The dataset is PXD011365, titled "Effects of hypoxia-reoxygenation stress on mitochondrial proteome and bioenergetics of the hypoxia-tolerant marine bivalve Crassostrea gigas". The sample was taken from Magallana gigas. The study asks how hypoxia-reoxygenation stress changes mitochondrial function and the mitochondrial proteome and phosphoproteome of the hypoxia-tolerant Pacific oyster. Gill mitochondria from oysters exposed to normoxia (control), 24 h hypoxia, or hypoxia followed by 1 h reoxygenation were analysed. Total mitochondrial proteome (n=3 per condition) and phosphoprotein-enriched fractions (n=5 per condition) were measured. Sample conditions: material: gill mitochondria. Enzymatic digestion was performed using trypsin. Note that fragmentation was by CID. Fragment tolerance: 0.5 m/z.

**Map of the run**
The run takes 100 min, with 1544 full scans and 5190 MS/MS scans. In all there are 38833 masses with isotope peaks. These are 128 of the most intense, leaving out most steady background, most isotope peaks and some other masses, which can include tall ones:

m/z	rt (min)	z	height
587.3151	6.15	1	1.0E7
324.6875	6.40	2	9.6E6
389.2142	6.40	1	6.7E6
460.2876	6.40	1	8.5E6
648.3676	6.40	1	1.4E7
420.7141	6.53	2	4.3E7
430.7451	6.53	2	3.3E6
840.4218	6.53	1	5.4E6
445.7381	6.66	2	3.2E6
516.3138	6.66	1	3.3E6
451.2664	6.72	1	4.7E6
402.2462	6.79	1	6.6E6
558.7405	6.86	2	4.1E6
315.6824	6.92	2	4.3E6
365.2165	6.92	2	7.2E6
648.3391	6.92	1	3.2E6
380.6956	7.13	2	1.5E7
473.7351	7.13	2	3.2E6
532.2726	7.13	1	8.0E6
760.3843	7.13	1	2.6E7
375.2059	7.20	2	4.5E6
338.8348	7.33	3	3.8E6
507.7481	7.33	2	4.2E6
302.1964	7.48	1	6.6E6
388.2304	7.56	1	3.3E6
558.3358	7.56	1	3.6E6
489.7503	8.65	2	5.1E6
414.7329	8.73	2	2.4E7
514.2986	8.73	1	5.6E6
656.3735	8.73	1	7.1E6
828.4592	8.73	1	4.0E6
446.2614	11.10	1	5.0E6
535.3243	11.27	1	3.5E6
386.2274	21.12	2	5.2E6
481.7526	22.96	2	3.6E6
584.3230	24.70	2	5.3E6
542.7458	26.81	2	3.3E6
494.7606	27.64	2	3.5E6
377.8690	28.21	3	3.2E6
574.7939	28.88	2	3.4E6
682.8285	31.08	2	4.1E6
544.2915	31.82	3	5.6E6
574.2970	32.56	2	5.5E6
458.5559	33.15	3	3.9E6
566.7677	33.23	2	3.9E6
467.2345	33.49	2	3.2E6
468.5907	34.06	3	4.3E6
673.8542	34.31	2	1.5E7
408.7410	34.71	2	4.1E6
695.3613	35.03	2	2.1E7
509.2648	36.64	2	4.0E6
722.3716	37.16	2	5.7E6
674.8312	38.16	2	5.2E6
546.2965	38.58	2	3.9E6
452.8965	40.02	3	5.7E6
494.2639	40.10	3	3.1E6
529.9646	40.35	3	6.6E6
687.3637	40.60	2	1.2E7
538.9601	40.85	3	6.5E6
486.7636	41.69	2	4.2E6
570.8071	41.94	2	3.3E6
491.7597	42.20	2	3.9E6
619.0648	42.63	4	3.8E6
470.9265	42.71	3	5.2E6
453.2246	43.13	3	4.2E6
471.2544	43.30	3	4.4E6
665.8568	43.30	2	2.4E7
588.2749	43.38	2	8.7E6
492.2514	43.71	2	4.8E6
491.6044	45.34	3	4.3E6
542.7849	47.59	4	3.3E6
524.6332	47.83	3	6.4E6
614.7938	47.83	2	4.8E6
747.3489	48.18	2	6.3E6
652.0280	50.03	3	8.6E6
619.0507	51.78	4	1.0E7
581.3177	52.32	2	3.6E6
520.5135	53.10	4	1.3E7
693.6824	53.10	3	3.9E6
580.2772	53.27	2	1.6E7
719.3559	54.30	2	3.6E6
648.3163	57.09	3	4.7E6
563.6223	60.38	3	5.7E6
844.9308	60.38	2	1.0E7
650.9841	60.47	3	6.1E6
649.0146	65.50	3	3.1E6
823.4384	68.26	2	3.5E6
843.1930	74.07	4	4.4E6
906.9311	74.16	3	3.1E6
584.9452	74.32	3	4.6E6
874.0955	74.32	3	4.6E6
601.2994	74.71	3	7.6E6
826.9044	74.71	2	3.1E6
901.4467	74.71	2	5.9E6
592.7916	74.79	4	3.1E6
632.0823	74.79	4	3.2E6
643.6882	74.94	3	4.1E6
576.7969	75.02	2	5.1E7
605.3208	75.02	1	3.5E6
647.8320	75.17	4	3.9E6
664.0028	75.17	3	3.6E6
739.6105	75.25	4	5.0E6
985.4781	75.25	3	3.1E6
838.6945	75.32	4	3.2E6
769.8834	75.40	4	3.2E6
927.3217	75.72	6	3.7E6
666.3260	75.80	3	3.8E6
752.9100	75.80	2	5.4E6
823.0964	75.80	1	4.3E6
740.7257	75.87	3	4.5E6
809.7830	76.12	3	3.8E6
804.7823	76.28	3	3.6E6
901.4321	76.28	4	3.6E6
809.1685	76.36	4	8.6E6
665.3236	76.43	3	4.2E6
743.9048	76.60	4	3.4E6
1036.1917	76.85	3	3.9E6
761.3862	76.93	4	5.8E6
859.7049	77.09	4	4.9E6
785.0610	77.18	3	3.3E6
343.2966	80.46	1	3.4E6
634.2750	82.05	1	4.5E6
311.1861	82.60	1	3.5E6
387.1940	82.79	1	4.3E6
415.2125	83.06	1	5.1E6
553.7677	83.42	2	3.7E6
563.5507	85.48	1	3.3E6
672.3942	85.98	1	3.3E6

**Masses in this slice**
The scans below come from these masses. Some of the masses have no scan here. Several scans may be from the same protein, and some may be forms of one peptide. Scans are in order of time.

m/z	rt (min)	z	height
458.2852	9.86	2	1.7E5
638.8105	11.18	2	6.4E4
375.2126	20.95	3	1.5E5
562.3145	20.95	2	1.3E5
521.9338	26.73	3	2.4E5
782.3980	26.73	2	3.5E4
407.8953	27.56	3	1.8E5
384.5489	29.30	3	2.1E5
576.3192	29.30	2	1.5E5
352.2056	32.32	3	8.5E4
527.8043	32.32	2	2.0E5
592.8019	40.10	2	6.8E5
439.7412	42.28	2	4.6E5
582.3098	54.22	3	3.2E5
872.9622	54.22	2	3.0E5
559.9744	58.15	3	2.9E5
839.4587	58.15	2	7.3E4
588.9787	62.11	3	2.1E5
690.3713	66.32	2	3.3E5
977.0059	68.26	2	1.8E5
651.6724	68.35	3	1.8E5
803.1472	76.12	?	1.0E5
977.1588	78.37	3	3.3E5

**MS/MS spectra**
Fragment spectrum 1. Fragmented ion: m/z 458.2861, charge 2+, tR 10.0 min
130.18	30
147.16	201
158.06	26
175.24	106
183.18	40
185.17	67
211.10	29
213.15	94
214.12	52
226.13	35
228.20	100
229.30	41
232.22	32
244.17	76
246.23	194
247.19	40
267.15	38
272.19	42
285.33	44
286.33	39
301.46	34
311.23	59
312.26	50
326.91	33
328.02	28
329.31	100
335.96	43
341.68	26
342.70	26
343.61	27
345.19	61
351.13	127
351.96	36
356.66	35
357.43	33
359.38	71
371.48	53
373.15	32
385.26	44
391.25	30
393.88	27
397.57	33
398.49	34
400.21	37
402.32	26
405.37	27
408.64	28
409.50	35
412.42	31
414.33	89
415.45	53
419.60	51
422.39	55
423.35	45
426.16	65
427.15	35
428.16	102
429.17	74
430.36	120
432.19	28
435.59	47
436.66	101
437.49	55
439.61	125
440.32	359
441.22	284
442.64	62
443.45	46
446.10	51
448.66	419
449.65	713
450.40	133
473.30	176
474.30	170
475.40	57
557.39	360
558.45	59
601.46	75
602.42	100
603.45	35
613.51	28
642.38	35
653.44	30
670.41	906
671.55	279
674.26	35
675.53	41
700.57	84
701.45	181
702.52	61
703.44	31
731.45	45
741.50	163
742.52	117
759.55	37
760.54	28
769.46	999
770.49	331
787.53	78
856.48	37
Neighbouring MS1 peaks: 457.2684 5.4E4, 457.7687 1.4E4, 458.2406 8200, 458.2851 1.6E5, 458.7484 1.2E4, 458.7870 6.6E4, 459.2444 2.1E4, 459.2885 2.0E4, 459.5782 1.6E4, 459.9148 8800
Putative peptide: RATEVLVK
ID confidence: very likely
Fragment ions: 147.16 -> y1, 211.10 -> b2-17, 228.20 -> b2, 246.23 -> y2, 311.23 -> b3-18, 329.31 -> b3, 359.38 -> y3, 440.32 -> b4-18 or y4-18, 449.65 -> precursor-18^2+, 557.39 -> b5, 558.45 -> b5 isotope, 653.44 -> b6-17, 670.41 -> b6, 671.55 -> b6 isotope, 741.50 -> y7-18 or a7, 759.55 -> y7, 769.46 -> b7, 770.49 -> b7 isotope

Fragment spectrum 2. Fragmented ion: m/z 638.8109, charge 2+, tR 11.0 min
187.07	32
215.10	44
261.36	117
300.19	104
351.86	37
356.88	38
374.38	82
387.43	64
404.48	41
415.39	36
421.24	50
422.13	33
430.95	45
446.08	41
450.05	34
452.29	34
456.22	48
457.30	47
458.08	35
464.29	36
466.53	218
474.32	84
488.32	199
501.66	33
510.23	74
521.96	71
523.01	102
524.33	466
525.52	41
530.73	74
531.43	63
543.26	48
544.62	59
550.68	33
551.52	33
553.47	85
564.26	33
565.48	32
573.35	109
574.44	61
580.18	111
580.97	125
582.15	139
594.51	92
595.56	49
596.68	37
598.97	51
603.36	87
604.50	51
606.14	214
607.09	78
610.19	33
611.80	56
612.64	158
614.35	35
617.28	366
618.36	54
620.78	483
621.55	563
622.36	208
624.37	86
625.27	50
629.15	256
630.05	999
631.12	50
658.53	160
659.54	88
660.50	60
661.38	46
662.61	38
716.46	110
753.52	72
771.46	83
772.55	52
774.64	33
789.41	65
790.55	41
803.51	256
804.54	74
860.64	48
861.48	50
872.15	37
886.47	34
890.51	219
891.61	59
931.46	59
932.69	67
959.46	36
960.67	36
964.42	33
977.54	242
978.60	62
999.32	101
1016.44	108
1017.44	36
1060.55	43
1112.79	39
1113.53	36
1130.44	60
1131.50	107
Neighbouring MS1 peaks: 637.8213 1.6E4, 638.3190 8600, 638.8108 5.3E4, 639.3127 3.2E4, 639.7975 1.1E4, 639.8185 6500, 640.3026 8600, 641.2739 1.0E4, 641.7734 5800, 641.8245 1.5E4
Putative peptide: GGGQSSSVENLNK
ID confidence: near certain
Fragment ions: 261.36 -> y2, 300.19 -> b4, 374.38 -> y3, 456.22 -> b6-18, 474.32 -> b6, 488.32 -> y4, 543.26 -> b7-18, 553.47 -> y10^2+, 582.15 -> y11^2+, 617.28 -> y5, 618.36 -> y5 isotope, 630.05 -> precursor-18^2+, 716.46 -> y6, 771.46 -> b9-18, 772.55 -> b9-18 isotope, 789.41 -> b9, 790.55 -> b9 isotope, 803.51 -> y7, 804.54 -> y7 isotope, 886.47 -> b10-17, 890.51 -> y8, 891.61 -> y8 isotope, 977.54 -> y9, 978.60 -> y9 isotope, 1016.44 -> b11, 1017.44 -> b11 isotope, 1113.53 -> b12-17

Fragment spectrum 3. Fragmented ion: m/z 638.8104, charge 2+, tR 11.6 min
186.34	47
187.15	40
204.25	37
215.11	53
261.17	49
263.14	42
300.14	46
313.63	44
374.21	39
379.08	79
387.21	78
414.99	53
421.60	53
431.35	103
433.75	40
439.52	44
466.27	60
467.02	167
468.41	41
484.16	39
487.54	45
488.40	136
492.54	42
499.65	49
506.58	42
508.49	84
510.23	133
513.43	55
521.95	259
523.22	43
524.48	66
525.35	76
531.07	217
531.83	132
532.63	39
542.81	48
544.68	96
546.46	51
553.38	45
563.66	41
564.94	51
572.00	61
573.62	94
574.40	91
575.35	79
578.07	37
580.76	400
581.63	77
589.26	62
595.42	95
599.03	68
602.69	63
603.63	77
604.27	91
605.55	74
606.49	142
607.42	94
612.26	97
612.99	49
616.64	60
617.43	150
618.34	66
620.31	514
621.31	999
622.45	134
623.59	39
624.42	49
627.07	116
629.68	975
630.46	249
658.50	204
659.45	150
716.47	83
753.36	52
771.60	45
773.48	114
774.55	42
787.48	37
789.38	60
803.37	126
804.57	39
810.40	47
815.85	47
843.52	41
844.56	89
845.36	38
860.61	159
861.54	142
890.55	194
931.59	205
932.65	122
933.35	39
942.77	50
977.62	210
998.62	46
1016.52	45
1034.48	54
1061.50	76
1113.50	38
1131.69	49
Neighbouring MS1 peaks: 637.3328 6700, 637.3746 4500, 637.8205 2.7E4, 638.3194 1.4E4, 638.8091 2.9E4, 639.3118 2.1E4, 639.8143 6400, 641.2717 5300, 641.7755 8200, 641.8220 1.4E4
Same precursor as scan 2. Recurring here: that scan's b11, y2, y4, y5, y6, y7, y8 and y9.
Putative peptide: GGGQSSSVENLNK
ID confidence: very likely
Other candidates: EESASRENLNK, long shot
Fragment ions, assuming the first: 261.17 -> y2, 300.14 -> b4, 387.21 -> b5, 488.40 -> y4, 617.43 -> y5, 618.34 -> y5 isotope, 629.68 -> precursor-18^2+, 716.47 -> y6, 789.38 -> b9, 803.37 -> y7, 890.55 -> y8, 977.62 -> y9, 998.62 -> b11-18, 1016.52 -> b11, 1113.50 -> b12-17

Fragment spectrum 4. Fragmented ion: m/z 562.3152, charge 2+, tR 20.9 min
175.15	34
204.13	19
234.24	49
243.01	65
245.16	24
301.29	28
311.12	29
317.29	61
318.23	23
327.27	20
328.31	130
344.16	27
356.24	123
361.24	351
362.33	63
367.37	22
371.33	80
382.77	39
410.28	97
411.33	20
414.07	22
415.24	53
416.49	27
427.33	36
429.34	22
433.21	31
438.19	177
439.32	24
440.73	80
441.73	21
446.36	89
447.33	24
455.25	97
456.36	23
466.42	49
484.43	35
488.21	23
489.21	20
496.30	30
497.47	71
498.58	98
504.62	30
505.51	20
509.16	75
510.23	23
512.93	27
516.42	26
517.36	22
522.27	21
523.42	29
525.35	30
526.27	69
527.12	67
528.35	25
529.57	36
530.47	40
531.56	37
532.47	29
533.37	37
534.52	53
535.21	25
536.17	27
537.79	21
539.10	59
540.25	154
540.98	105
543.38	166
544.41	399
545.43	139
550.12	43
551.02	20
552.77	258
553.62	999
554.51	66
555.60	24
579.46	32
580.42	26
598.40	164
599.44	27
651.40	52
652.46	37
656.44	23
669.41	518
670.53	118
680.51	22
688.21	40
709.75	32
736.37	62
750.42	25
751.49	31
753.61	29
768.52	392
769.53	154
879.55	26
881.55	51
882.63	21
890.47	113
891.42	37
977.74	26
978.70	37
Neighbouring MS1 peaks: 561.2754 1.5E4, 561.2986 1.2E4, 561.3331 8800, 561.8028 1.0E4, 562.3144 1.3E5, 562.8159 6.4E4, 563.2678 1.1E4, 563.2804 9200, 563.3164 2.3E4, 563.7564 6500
Putative peptide: AGNLVANIHSK
ID confidence: near certain
Fragment ions: 234.24 -> y2, 328.31 -> a4, 356.24 -> b4, 371.33 -> y3, 438.19 -> b5-17, 439.32 -> b5-17 isotope, 455.25 -> b5, 456.36 -> b5 isotope, 498.58 -> y9^2+, 526.27 -> b6, 553.62 -> precursor-18^2+, 598.40 -> y5, 599.44 -> y5 isotope, 651.40 -> y6-18, 669.41 -> y6, 670.53 -> y6 isotope, 750.42 -> y7-18, 751.49 -> y7-17, 768.52 -> y7, 769.53 -> y7 isotope, 881.55 -> y8, 882.63 -> y8 isotope, 890.47 -> b9, 891.42 -> b9 isotope

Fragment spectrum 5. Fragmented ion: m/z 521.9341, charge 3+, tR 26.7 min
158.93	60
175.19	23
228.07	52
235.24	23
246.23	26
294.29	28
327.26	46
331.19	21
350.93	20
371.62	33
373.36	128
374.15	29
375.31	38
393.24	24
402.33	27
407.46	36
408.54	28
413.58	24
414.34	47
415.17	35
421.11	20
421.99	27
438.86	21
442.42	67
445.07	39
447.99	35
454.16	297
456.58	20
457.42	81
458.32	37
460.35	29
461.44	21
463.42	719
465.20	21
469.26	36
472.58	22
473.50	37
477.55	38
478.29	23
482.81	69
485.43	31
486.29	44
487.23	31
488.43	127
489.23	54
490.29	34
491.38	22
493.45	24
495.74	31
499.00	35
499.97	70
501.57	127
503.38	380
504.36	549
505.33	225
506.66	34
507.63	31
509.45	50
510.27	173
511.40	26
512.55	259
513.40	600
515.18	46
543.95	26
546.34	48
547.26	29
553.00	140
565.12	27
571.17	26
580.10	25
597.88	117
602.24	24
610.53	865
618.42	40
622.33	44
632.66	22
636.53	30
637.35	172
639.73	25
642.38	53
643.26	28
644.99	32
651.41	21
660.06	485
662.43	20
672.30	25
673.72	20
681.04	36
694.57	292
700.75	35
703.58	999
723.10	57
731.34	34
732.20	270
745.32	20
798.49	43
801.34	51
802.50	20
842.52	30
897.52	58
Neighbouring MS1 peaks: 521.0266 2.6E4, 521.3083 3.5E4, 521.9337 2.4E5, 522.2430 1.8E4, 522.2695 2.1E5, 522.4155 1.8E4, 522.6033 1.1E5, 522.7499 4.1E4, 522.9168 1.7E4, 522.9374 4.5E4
Putative peptide: TGSVDETEAKSALQK
ID confidence: near certain
Fragment ions: 246.23 -> b3, 373.36 -> y7^2+, 460.35 -> b5, 488.43 -> y9^2+ or y14^3+, 546.34 -> y5, 553.00 -> y10^2+, 610.53 -> y11^2+, 660.06 -> y12^2+, 694.57 -> y13-18^2+, 703.58 -> y13^2+, 732.20 -> y14^2+

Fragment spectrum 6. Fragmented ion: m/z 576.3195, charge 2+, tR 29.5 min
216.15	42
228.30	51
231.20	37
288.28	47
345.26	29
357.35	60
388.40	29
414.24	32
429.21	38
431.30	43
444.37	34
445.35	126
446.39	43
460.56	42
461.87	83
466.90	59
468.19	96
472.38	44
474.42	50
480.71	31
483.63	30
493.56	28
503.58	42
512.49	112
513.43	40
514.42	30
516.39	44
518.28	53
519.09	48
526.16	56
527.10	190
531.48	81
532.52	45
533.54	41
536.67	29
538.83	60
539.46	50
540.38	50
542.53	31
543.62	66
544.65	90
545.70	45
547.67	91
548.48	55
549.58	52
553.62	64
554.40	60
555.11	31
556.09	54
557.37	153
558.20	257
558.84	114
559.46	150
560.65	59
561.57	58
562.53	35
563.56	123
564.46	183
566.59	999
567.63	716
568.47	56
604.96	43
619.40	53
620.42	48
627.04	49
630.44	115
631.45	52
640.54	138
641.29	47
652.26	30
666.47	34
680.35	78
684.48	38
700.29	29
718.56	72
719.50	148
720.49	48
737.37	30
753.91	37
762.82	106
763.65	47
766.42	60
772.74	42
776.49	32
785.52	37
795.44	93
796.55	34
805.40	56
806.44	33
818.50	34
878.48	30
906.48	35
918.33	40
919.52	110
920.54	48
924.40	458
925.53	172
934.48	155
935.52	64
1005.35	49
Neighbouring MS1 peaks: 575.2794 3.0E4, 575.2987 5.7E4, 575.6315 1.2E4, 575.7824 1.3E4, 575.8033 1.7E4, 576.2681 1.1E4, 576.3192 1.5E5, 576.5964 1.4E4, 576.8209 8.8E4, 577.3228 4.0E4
Putative peptide: VKEDIVSYAK
ID confidence: near certain
Fragment ions: 468.19 -> y4, 527.10 -> y9^2+, 557.37 -> a5, 666.47 -> b6-18, 680.35 -> y6, 684.48 -> b6, 795.44 -> y7, 796.55 -> y7 isotope, 924.40 -> y8, 925.53 -> y8 isotope, 934.48 -> b8, 935.52 -> b8 isotope

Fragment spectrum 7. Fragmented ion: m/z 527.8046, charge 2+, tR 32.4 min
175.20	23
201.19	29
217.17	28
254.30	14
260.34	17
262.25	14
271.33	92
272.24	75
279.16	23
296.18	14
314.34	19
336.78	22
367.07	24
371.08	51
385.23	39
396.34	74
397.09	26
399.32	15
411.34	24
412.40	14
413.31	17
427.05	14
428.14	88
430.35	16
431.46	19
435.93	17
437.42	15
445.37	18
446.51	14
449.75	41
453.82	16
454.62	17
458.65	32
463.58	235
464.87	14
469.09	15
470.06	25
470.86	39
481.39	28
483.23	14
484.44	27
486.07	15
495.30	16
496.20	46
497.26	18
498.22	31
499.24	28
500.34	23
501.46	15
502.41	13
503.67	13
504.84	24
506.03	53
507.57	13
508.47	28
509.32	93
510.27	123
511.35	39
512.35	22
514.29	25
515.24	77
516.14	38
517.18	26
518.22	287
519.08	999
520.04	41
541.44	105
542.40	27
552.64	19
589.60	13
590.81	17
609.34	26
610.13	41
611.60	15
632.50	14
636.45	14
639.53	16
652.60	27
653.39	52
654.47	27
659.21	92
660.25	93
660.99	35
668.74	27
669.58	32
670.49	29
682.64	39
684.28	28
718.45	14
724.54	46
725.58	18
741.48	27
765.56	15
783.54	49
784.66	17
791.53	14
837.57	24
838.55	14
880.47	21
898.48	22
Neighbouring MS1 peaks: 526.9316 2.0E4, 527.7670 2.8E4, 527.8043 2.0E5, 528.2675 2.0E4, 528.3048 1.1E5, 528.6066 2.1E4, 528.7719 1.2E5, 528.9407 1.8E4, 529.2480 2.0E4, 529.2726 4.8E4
Putative peptide: EALAELRPR
ID confidence: near certain
Fragment ions: 175.20 -> y1, 201.19 -> b2, 271.33 -> y4^2+, 272.24 -> y2, 385.23 -> b4, 411.34 -> y3-17, 428.14 -> y7^2+ or y3, 463.58 -> y8^2+, 514.29 -> b5, 519.08 -> precursor-18^2+, 541.44 -> y4, 542.40 -> y4 isotope, 609.34 -> b6-18, 653.39 -> y5-17, 654.47 -> y5-17 isotope, 724.54 -> y6-17, 725.58 -> y6-17 isotope, 741.48 -> y6, 783.54 -> b7, 784.66 -> b7 isotope, 837.57 -> y7-17, 838.55 -> y7-17 isotope, 880.47 -> b8

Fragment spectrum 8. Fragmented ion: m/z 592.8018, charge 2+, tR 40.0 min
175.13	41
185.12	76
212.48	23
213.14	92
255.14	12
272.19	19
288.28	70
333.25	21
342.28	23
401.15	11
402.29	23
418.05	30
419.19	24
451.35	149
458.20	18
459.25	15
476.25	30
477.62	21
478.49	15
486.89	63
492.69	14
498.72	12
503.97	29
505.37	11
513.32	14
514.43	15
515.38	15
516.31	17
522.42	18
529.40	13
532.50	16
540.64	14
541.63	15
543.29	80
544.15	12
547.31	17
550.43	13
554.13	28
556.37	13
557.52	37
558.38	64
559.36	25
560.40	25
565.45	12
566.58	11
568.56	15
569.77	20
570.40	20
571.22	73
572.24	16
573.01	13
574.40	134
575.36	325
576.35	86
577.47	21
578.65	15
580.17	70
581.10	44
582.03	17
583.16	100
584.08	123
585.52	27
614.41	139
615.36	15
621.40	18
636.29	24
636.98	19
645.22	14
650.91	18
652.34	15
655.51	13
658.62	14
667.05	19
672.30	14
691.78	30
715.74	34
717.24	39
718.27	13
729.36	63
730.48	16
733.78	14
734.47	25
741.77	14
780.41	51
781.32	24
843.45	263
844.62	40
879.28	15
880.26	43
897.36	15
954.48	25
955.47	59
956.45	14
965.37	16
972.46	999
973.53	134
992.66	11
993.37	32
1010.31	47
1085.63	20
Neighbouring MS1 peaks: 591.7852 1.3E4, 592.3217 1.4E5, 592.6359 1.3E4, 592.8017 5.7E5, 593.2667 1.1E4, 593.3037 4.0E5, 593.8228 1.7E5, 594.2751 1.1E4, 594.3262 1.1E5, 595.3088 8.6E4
Putative peptide: VIENDYYIR
ID confidence: near certain
Fragment ions: 175.13 -> y1, 185.12 -> a2, 213.14 -> b2, 288.28 -> y2, 342.28 -> b3, 451.35 -> y3, 486.89 -> y7^2+, 543.29 -> y8^2+ or a5, 554.13 -> b5-17, 571.22 -> b5, 572.24 -> b5 isotope, 584.08 -> precursor-18^2+, 614.41 -> y4, 615.36 -> y4 isotope, 717.24 -> b6-17, 718.27 -> b6-17 isotope, 729.36 -> y5, 730.48 -> y5 isotope, 734.47 -> b6, 843.45 -> y6, 844.62 -> y6 isotope, 880.26 -> b7-17, 954.48 -> y7-18, 955.47 -> y7-17, 956.45 -> y7-17 isotope, 972.46 -> y7, 973.53 -> y7 isotope, 993.37 -> b8-17, 1010.31 -> b8

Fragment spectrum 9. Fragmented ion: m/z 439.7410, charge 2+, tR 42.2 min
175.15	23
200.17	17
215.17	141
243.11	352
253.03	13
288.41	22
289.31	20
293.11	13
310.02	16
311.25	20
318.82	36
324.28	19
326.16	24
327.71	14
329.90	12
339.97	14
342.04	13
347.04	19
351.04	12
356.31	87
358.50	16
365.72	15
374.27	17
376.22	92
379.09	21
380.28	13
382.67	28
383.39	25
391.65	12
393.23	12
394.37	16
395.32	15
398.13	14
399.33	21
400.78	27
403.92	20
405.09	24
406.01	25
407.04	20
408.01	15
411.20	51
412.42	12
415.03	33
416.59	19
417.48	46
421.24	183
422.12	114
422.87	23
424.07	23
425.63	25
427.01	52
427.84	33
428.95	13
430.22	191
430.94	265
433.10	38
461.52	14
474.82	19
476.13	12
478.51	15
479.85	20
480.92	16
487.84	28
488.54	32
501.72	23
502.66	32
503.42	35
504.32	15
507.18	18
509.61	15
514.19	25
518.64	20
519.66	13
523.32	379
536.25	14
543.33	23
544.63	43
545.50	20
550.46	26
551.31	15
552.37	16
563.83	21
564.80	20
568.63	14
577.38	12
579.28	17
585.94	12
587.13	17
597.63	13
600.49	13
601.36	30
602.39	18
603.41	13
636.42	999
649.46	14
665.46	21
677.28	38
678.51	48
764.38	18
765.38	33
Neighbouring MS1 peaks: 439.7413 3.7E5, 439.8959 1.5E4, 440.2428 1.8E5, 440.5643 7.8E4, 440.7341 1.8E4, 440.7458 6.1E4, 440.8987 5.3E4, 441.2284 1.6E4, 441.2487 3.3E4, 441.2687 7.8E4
Putative peptide: LEIFSNR
ID confidence: near certain
Fragment ions: 175.15 -> y1, 215.17 -> a2, 243.11 -> b2, 356.31 -> b3, 376.22 -> y3, 430.94 -> precursor-18^2+, 503.42 -> b4, 504.32 -> b4 isotope, 523.32 -> y4, 636.42 -> y5, 765.38 -> y6

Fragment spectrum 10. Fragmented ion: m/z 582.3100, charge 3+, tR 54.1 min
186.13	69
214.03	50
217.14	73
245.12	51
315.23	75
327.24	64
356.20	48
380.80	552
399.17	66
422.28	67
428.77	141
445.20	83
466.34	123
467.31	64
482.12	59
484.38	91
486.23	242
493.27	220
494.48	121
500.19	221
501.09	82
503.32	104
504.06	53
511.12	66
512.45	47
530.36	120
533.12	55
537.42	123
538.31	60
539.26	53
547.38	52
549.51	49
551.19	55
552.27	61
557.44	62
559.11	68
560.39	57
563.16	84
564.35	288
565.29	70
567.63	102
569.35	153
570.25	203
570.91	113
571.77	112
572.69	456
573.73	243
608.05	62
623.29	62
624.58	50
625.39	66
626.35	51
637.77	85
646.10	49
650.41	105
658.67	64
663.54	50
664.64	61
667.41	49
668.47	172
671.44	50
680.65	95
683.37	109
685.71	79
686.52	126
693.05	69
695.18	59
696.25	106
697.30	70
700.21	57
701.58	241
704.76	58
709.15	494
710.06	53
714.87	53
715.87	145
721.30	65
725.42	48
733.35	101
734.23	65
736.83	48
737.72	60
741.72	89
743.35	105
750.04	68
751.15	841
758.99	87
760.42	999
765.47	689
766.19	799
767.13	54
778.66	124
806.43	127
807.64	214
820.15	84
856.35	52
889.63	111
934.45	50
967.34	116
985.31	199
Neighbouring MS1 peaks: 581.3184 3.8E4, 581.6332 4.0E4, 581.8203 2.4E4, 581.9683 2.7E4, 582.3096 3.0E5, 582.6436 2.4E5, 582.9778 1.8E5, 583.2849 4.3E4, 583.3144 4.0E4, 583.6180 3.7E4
Putative peptide: VESLASVGLEPYNAPAK
ID confidence: near certain
Fragment ions: 315.23 -> y3, 380.80 -> y7^2+, 428.77 -> b9^2+, 445.20 -> y8^2+, 484.38 -> b10-18^2+, 500.19 -> y5 or b5, 530.36 -> y10^2+, 680.65 -> b13^2+, 715.87 -> b14^2+ or y14^2+, 743.35 -> b8, 758.99 -> y15^2+, 760.42 -> y7, 856.35 -> b9, 985.31 -> b10

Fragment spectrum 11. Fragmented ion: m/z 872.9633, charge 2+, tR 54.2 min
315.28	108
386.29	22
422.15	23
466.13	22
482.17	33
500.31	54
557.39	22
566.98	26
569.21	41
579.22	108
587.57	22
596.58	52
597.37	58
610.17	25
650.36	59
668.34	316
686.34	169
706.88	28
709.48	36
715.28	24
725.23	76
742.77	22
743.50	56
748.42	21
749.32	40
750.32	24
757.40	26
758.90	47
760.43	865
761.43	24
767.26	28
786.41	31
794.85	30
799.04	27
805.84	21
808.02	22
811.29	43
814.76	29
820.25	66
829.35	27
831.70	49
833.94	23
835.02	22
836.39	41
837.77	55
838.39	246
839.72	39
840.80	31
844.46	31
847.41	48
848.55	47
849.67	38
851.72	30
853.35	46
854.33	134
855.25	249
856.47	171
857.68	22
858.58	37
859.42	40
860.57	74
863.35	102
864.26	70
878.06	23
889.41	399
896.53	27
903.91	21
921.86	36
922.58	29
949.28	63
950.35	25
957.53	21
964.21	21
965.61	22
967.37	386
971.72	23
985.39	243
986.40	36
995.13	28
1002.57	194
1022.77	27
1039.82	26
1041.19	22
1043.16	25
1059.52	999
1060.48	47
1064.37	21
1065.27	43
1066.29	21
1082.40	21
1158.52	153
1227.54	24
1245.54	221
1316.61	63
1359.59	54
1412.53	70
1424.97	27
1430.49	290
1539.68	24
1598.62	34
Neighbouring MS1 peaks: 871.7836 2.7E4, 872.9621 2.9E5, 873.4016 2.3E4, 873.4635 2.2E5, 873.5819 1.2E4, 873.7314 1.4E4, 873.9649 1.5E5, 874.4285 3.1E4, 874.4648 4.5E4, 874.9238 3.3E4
Same neutral mass as scan 10, in a different charge state and at about the same time. Recurring here: that scan's b10, y3 and y7.
Putative peptide: VESLASVGLEPYNAPAK
ID confidence: near certain
Fragment ions: 315.28 -> y3, 386.29 -> y4, 569.21 -> b6-18, 668.34 -> b7-18, 686.34 -> b7, 760.43 -> y7, 761.43 -> y7 isotope, 838.39 -> b9-18, 889.41 -> y8, 967.37 -> b10-18, 985.39 -> b10, 986.40 -> b10 isotope, 1002.57 -> y9, 1059.52 -> y10, 1060.48 -> y10 isotope, 1082.40 -> b11, 1158.52 -> y11, 1245.54 -> y12 or b12, 1316.61 -> y13, 1359.59 -> b13, 1430.49 -> b14

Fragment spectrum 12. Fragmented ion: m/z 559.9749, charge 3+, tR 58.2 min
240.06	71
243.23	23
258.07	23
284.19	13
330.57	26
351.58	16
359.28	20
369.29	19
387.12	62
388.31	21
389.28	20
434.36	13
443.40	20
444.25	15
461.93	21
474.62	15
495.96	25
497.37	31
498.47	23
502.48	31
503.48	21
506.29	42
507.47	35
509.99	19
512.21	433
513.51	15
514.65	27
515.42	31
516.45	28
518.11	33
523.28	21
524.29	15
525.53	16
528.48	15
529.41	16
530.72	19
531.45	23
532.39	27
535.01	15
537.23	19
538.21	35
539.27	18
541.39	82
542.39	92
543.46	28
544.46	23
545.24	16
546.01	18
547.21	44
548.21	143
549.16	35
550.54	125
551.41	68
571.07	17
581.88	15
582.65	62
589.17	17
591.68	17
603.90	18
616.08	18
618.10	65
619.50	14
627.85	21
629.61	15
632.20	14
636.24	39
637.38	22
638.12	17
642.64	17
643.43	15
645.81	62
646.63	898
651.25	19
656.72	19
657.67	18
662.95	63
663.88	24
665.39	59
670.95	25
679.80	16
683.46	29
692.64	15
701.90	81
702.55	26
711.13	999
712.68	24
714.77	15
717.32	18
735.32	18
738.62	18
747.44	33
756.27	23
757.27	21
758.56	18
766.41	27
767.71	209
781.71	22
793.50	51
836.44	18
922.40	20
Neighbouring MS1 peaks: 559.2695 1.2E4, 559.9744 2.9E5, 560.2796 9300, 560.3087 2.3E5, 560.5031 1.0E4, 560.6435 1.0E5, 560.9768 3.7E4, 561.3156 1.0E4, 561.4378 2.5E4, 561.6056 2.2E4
Putative peptide: GSIEGAKIEQYLLEK
ID confidence: near certain
Fragment ions: 387.12 -> b4, 388.31 -> b4 isotope, 512.21 -> y13^3+, 541.39 -> y14^3+, 646.63 -> y11^2+, 665.39 -> y5, 701.90 -> b13^2+ or y12-18^2+, 711.13 -> y12^2+, 767.71 -> y13^2+, 793.50 -> y6, 922.40 -> y7

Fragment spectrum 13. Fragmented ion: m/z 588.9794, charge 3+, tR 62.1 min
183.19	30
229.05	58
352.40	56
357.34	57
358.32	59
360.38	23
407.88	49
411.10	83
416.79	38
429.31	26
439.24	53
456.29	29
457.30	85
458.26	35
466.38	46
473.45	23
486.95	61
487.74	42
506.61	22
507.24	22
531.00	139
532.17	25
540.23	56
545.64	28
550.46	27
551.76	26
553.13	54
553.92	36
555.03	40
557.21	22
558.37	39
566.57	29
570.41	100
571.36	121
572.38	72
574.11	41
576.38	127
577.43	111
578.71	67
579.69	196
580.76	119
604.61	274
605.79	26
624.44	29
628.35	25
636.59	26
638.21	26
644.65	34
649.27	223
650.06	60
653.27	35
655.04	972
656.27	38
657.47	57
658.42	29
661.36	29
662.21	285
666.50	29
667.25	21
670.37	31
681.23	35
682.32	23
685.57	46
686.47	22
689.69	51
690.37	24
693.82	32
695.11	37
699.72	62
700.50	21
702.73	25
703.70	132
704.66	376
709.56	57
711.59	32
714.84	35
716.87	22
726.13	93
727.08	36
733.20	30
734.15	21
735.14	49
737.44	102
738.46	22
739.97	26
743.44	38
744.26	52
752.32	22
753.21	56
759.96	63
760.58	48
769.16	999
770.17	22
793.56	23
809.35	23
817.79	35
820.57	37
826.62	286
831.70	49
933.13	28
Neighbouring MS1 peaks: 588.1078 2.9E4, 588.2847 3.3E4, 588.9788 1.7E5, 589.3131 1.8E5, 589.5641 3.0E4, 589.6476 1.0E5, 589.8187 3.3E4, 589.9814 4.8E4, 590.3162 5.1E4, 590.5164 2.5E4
Putative peptide: LDEVTFEVEPGKVFR
ID confidence: near certain
Fragment ions: 457.30 -> b4, 458.26 -> b4 isotope, 531.00 -> y9^2+, 558.37 -> b5, 571.36 -> b10-18^2+, 604.61 -> y10^2+, 655.04 -> y11^2+, 704.66 -> y12^2+, 769.16 -> y13^2+, 826.62 -> y14^2+

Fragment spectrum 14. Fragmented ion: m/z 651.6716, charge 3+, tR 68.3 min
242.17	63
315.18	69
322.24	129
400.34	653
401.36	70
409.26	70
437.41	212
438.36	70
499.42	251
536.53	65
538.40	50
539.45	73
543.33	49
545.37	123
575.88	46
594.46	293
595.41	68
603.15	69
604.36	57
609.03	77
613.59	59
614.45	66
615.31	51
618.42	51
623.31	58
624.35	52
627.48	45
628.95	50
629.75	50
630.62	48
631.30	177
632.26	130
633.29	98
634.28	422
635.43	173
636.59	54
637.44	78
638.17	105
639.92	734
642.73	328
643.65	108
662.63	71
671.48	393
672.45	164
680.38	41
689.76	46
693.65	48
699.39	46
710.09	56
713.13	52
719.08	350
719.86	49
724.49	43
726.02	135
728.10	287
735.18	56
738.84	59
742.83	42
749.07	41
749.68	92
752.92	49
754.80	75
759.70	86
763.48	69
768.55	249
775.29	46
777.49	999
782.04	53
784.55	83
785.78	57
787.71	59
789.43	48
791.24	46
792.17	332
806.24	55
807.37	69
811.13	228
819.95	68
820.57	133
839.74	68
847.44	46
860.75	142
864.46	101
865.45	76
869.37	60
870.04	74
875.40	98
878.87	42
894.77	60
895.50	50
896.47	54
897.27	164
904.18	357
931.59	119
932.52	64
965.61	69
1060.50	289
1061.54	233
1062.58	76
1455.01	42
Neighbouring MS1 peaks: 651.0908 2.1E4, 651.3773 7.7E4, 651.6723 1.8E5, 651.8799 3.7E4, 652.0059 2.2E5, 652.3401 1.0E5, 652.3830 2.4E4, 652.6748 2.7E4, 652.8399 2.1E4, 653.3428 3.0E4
Putative peptide: NTVLNGEFLTDSYVPGVK
ID confidence: near certain
Fragment ions: 315.18 -> b3, 400.34 -> y4, 401.36 -> y4 isotope, 499.42 -> y5, 545.37 -> b10^2+, 613.59 -> y11^2+, 719.08 -> b13-18^2+, 728.10 -> b13^2+, 749.68 -> y7, 763.48 -> y14^2+, 768.55 -> b14-18^2+, 777.49 -> b14^2+, 811.13 -> y15-18^2+, 819.95 -> y15^2+, 860.75 -> y16-18^2+, 864.46 -> y8, 875.40 -> b8, 904.18 -> b17^2+, 965.61 -> y9

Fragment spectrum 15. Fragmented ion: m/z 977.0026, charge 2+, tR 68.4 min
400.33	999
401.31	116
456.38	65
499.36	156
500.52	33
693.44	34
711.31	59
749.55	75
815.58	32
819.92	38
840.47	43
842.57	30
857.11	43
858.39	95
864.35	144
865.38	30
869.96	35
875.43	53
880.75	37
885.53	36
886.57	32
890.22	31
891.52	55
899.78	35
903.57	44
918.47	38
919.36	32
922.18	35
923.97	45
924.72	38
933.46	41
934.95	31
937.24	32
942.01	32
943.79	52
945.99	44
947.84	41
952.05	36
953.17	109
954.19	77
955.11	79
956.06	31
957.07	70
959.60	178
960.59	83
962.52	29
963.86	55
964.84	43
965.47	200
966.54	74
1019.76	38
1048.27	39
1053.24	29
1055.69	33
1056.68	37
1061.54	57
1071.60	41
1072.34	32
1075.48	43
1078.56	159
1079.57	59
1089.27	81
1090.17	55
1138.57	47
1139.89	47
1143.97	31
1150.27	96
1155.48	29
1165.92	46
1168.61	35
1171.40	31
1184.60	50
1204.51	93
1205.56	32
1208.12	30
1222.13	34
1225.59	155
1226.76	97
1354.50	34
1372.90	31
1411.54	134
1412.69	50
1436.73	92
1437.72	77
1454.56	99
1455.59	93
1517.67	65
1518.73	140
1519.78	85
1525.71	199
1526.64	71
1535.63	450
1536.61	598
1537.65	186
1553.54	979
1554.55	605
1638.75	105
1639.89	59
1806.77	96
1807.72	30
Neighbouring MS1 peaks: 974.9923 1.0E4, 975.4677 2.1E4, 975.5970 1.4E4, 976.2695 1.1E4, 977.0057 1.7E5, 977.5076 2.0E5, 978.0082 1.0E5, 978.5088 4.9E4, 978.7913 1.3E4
Same neutral mass as scan 14, in a different charge state and at about the same time. The peaks in common include scan 14's b8, y4, y5, y8, y9 and y15^2+.
Putative peptide: NTVLNGEFLTDSYVPGVK
ID confidence: near certain
Fragment ions: 400.33 -> y4, 401.31 -> y4 isotope, 499.36 -> y5, 500.52 -> y5 isotope, 711.31 -> b7-17, 819.92 -> y15^2+, 858.39 -> b8-17, 864.35 -> y8, 865.38 -> y8 isotope, 875.43 -> b8, 965.47 -> y9, 966.54 -> y9 isotope, 1078.56 -> y10, 1079.57 -> y10 isotope, 1204.51 -> b11, 1205.56 -> b11 isotope, 1225.59 -> y11, 1226.76 -> y11 isotope, 1411.54 -> y13, 1412.69 -> y13 isotope, 1436.73 -> b13-18, 1454.56 -> b13, 1455.59 -> b13 isotope, 1525.71 -> y14, 1526.64 -> y14 isotope, 1535.63 -> b14-18, 1536.61 -> b14-17, 1537.65 -> b14-17 isotope, 1553.54 -> b14, 1554.55 -> b14 isotope, 1638.75 -> y15, 1639.89 -> y15 isotope, 1806.77 -> b17, 1807.72 -> b17 isotope

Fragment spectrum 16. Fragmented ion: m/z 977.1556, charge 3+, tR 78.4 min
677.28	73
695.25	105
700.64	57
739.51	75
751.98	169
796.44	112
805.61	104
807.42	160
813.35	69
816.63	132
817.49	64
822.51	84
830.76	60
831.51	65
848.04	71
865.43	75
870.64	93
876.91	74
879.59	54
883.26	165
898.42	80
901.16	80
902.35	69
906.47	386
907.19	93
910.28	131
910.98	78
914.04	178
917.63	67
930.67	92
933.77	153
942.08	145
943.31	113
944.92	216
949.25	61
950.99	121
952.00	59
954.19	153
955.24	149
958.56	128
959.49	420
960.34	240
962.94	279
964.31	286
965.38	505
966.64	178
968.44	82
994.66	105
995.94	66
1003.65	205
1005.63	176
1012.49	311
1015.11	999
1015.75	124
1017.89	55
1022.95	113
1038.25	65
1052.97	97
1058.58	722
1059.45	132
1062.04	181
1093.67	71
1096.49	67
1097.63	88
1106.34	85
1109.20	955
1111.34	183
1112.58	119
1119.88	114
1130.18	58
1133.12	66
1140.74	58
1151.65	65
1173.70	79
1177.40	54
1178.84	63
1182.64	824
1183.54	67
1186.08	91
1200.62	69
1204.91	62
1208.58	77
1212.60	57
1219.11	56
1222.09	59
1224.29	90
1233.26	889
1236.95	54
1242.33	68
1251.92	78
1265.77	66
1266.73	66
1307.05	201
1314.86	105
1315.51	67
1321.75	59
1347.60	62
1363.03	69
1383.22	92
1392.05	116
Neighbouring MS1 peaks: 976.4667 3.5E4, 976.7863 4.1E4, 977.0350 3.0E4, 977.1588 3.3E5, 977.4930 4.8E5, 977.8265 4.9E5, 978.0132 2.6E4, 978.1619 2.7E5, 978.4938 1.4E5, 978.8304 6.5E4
Putative peptide: GDEYTFTSPNAEDIRDLVVTFLEGLK
ID confidence: near certain
Fragment ions: 695.25 -> b6-18 or y12^2+, 751.98 -> y13^2+, 807.42 -> y7, 883.26 -> b8-18, 906.47 -> y8, 962.94 -> b17^2+, 966.64 -> y17^2+, 1005.63 -> y9, 1012.49 -> b18^2+, 1015.11 -> y18^2+, 1058.58 -> y19^2+, 1062.04 -> b19^2+, 1109.20 -> y20^2+, 1182.64 -> y21^2+, 1186.08 -> b21^2+, 1233.26 -> y22^2+, 1307.05 -> b23^2+, 1314.86 -> y23^2+, 1392.05 -> b25^2+

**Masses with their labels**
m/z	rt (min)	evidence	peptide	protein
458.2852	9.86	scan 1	RATEVLVK	-
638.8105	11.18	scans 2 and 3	GGGQSSSVENLNK	Poly [ADP-ribose] polymerase 14 (K1QQT1)
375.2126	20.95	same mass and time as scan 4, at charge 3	AGNLVANIHSK	Metabotropic glutamate receptor 3 (K1RWX7)
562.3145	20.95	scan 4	AGNLVANIHSK	Metabotropic glutamate receptor 3 (K1RWX7)
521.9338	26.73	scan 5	TGSVDETEAKSALQK	Metabotropic glutamate receptor 3 (K1RWX7)
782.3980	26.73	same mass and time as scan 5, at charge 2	TGSVDETEAKSALQK	Metabotropic glutamate receptor 3 (K1RWX7)
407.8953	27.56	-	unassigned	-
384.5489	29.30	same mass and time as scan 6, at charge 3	VKEDIVSYAK	Myosin-VIIa (A0A8W8J1D5)
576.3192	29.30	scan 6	VKEDIVSYAK	Myosin-VIIa (A0A8W8J1D5)
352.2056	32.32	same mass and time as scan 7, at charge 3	EALAELRPR	Metabotropic glutamate receptor 3 (K1RWX7)
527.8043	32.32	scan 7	EALAELRPR	Metabotropic glutamate receptor 3 (K1RWX7)
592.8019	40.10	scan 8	VIENDYYIR	a variant or close relative of Metabotropic glutamate receptor 3 (K1RWX7)
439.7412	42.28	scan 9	LEIFSNR	Metabotropic glutamate receptor 3 (K1RWX7)
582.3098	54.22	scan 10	VESLASVGLEPYNAPAK	Metabotropic glutamate receptor 3 (K1RWX7)
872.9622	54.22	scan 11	VESLASVGLEPYNAPAK	Metabotropic glutamate receptor 3 (K1RWX7)
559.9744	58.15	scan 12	GSIEGAKIEQYLLEK	Myosin-VIIa (A0A8W8J1D5)
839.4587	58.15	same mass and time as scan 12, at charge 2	GSIEGAKIEQYLLEK	Myosin-VIIa (A0A8W8J1D5)
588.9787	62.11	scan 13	LDEVTFEVEPGKVFR	Metabotropic glutamate receptor 3 (K1RWX7)
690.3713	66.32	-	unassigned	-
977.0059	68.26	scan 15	NTVLNGEFLTDSYVPGVK	Metabotropic glutamate receptor 3 (K1RWX7)
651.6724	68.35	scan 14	NTVLNGEFLTDSYVPGVK	Metabotropic glutamate receptor 3 (K1RWX7)
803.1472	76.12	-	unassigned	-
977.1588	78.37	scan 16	GDEYTFTSPNAEDIRDLVVTFLEGLK	Myosin-VIIa (A0A8W8J1D5)

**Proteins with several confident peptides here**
- Scans 4, 5, 7, 8, 9, 10, 11, 13, 14 and 15: 8 peptides of Metabotropic glutamate receptor 3 (CGI_10001665, K1RWX7, Magallana gigas) or of its close relatives.
- Scans 6, 12 and 16: 3 peptides of Myosin-VIIa (A0A8W8J1D5, Magallana gigas). These scans cover residues 223-237, 1459-1468 and 1544-1569 of its 2347 residues.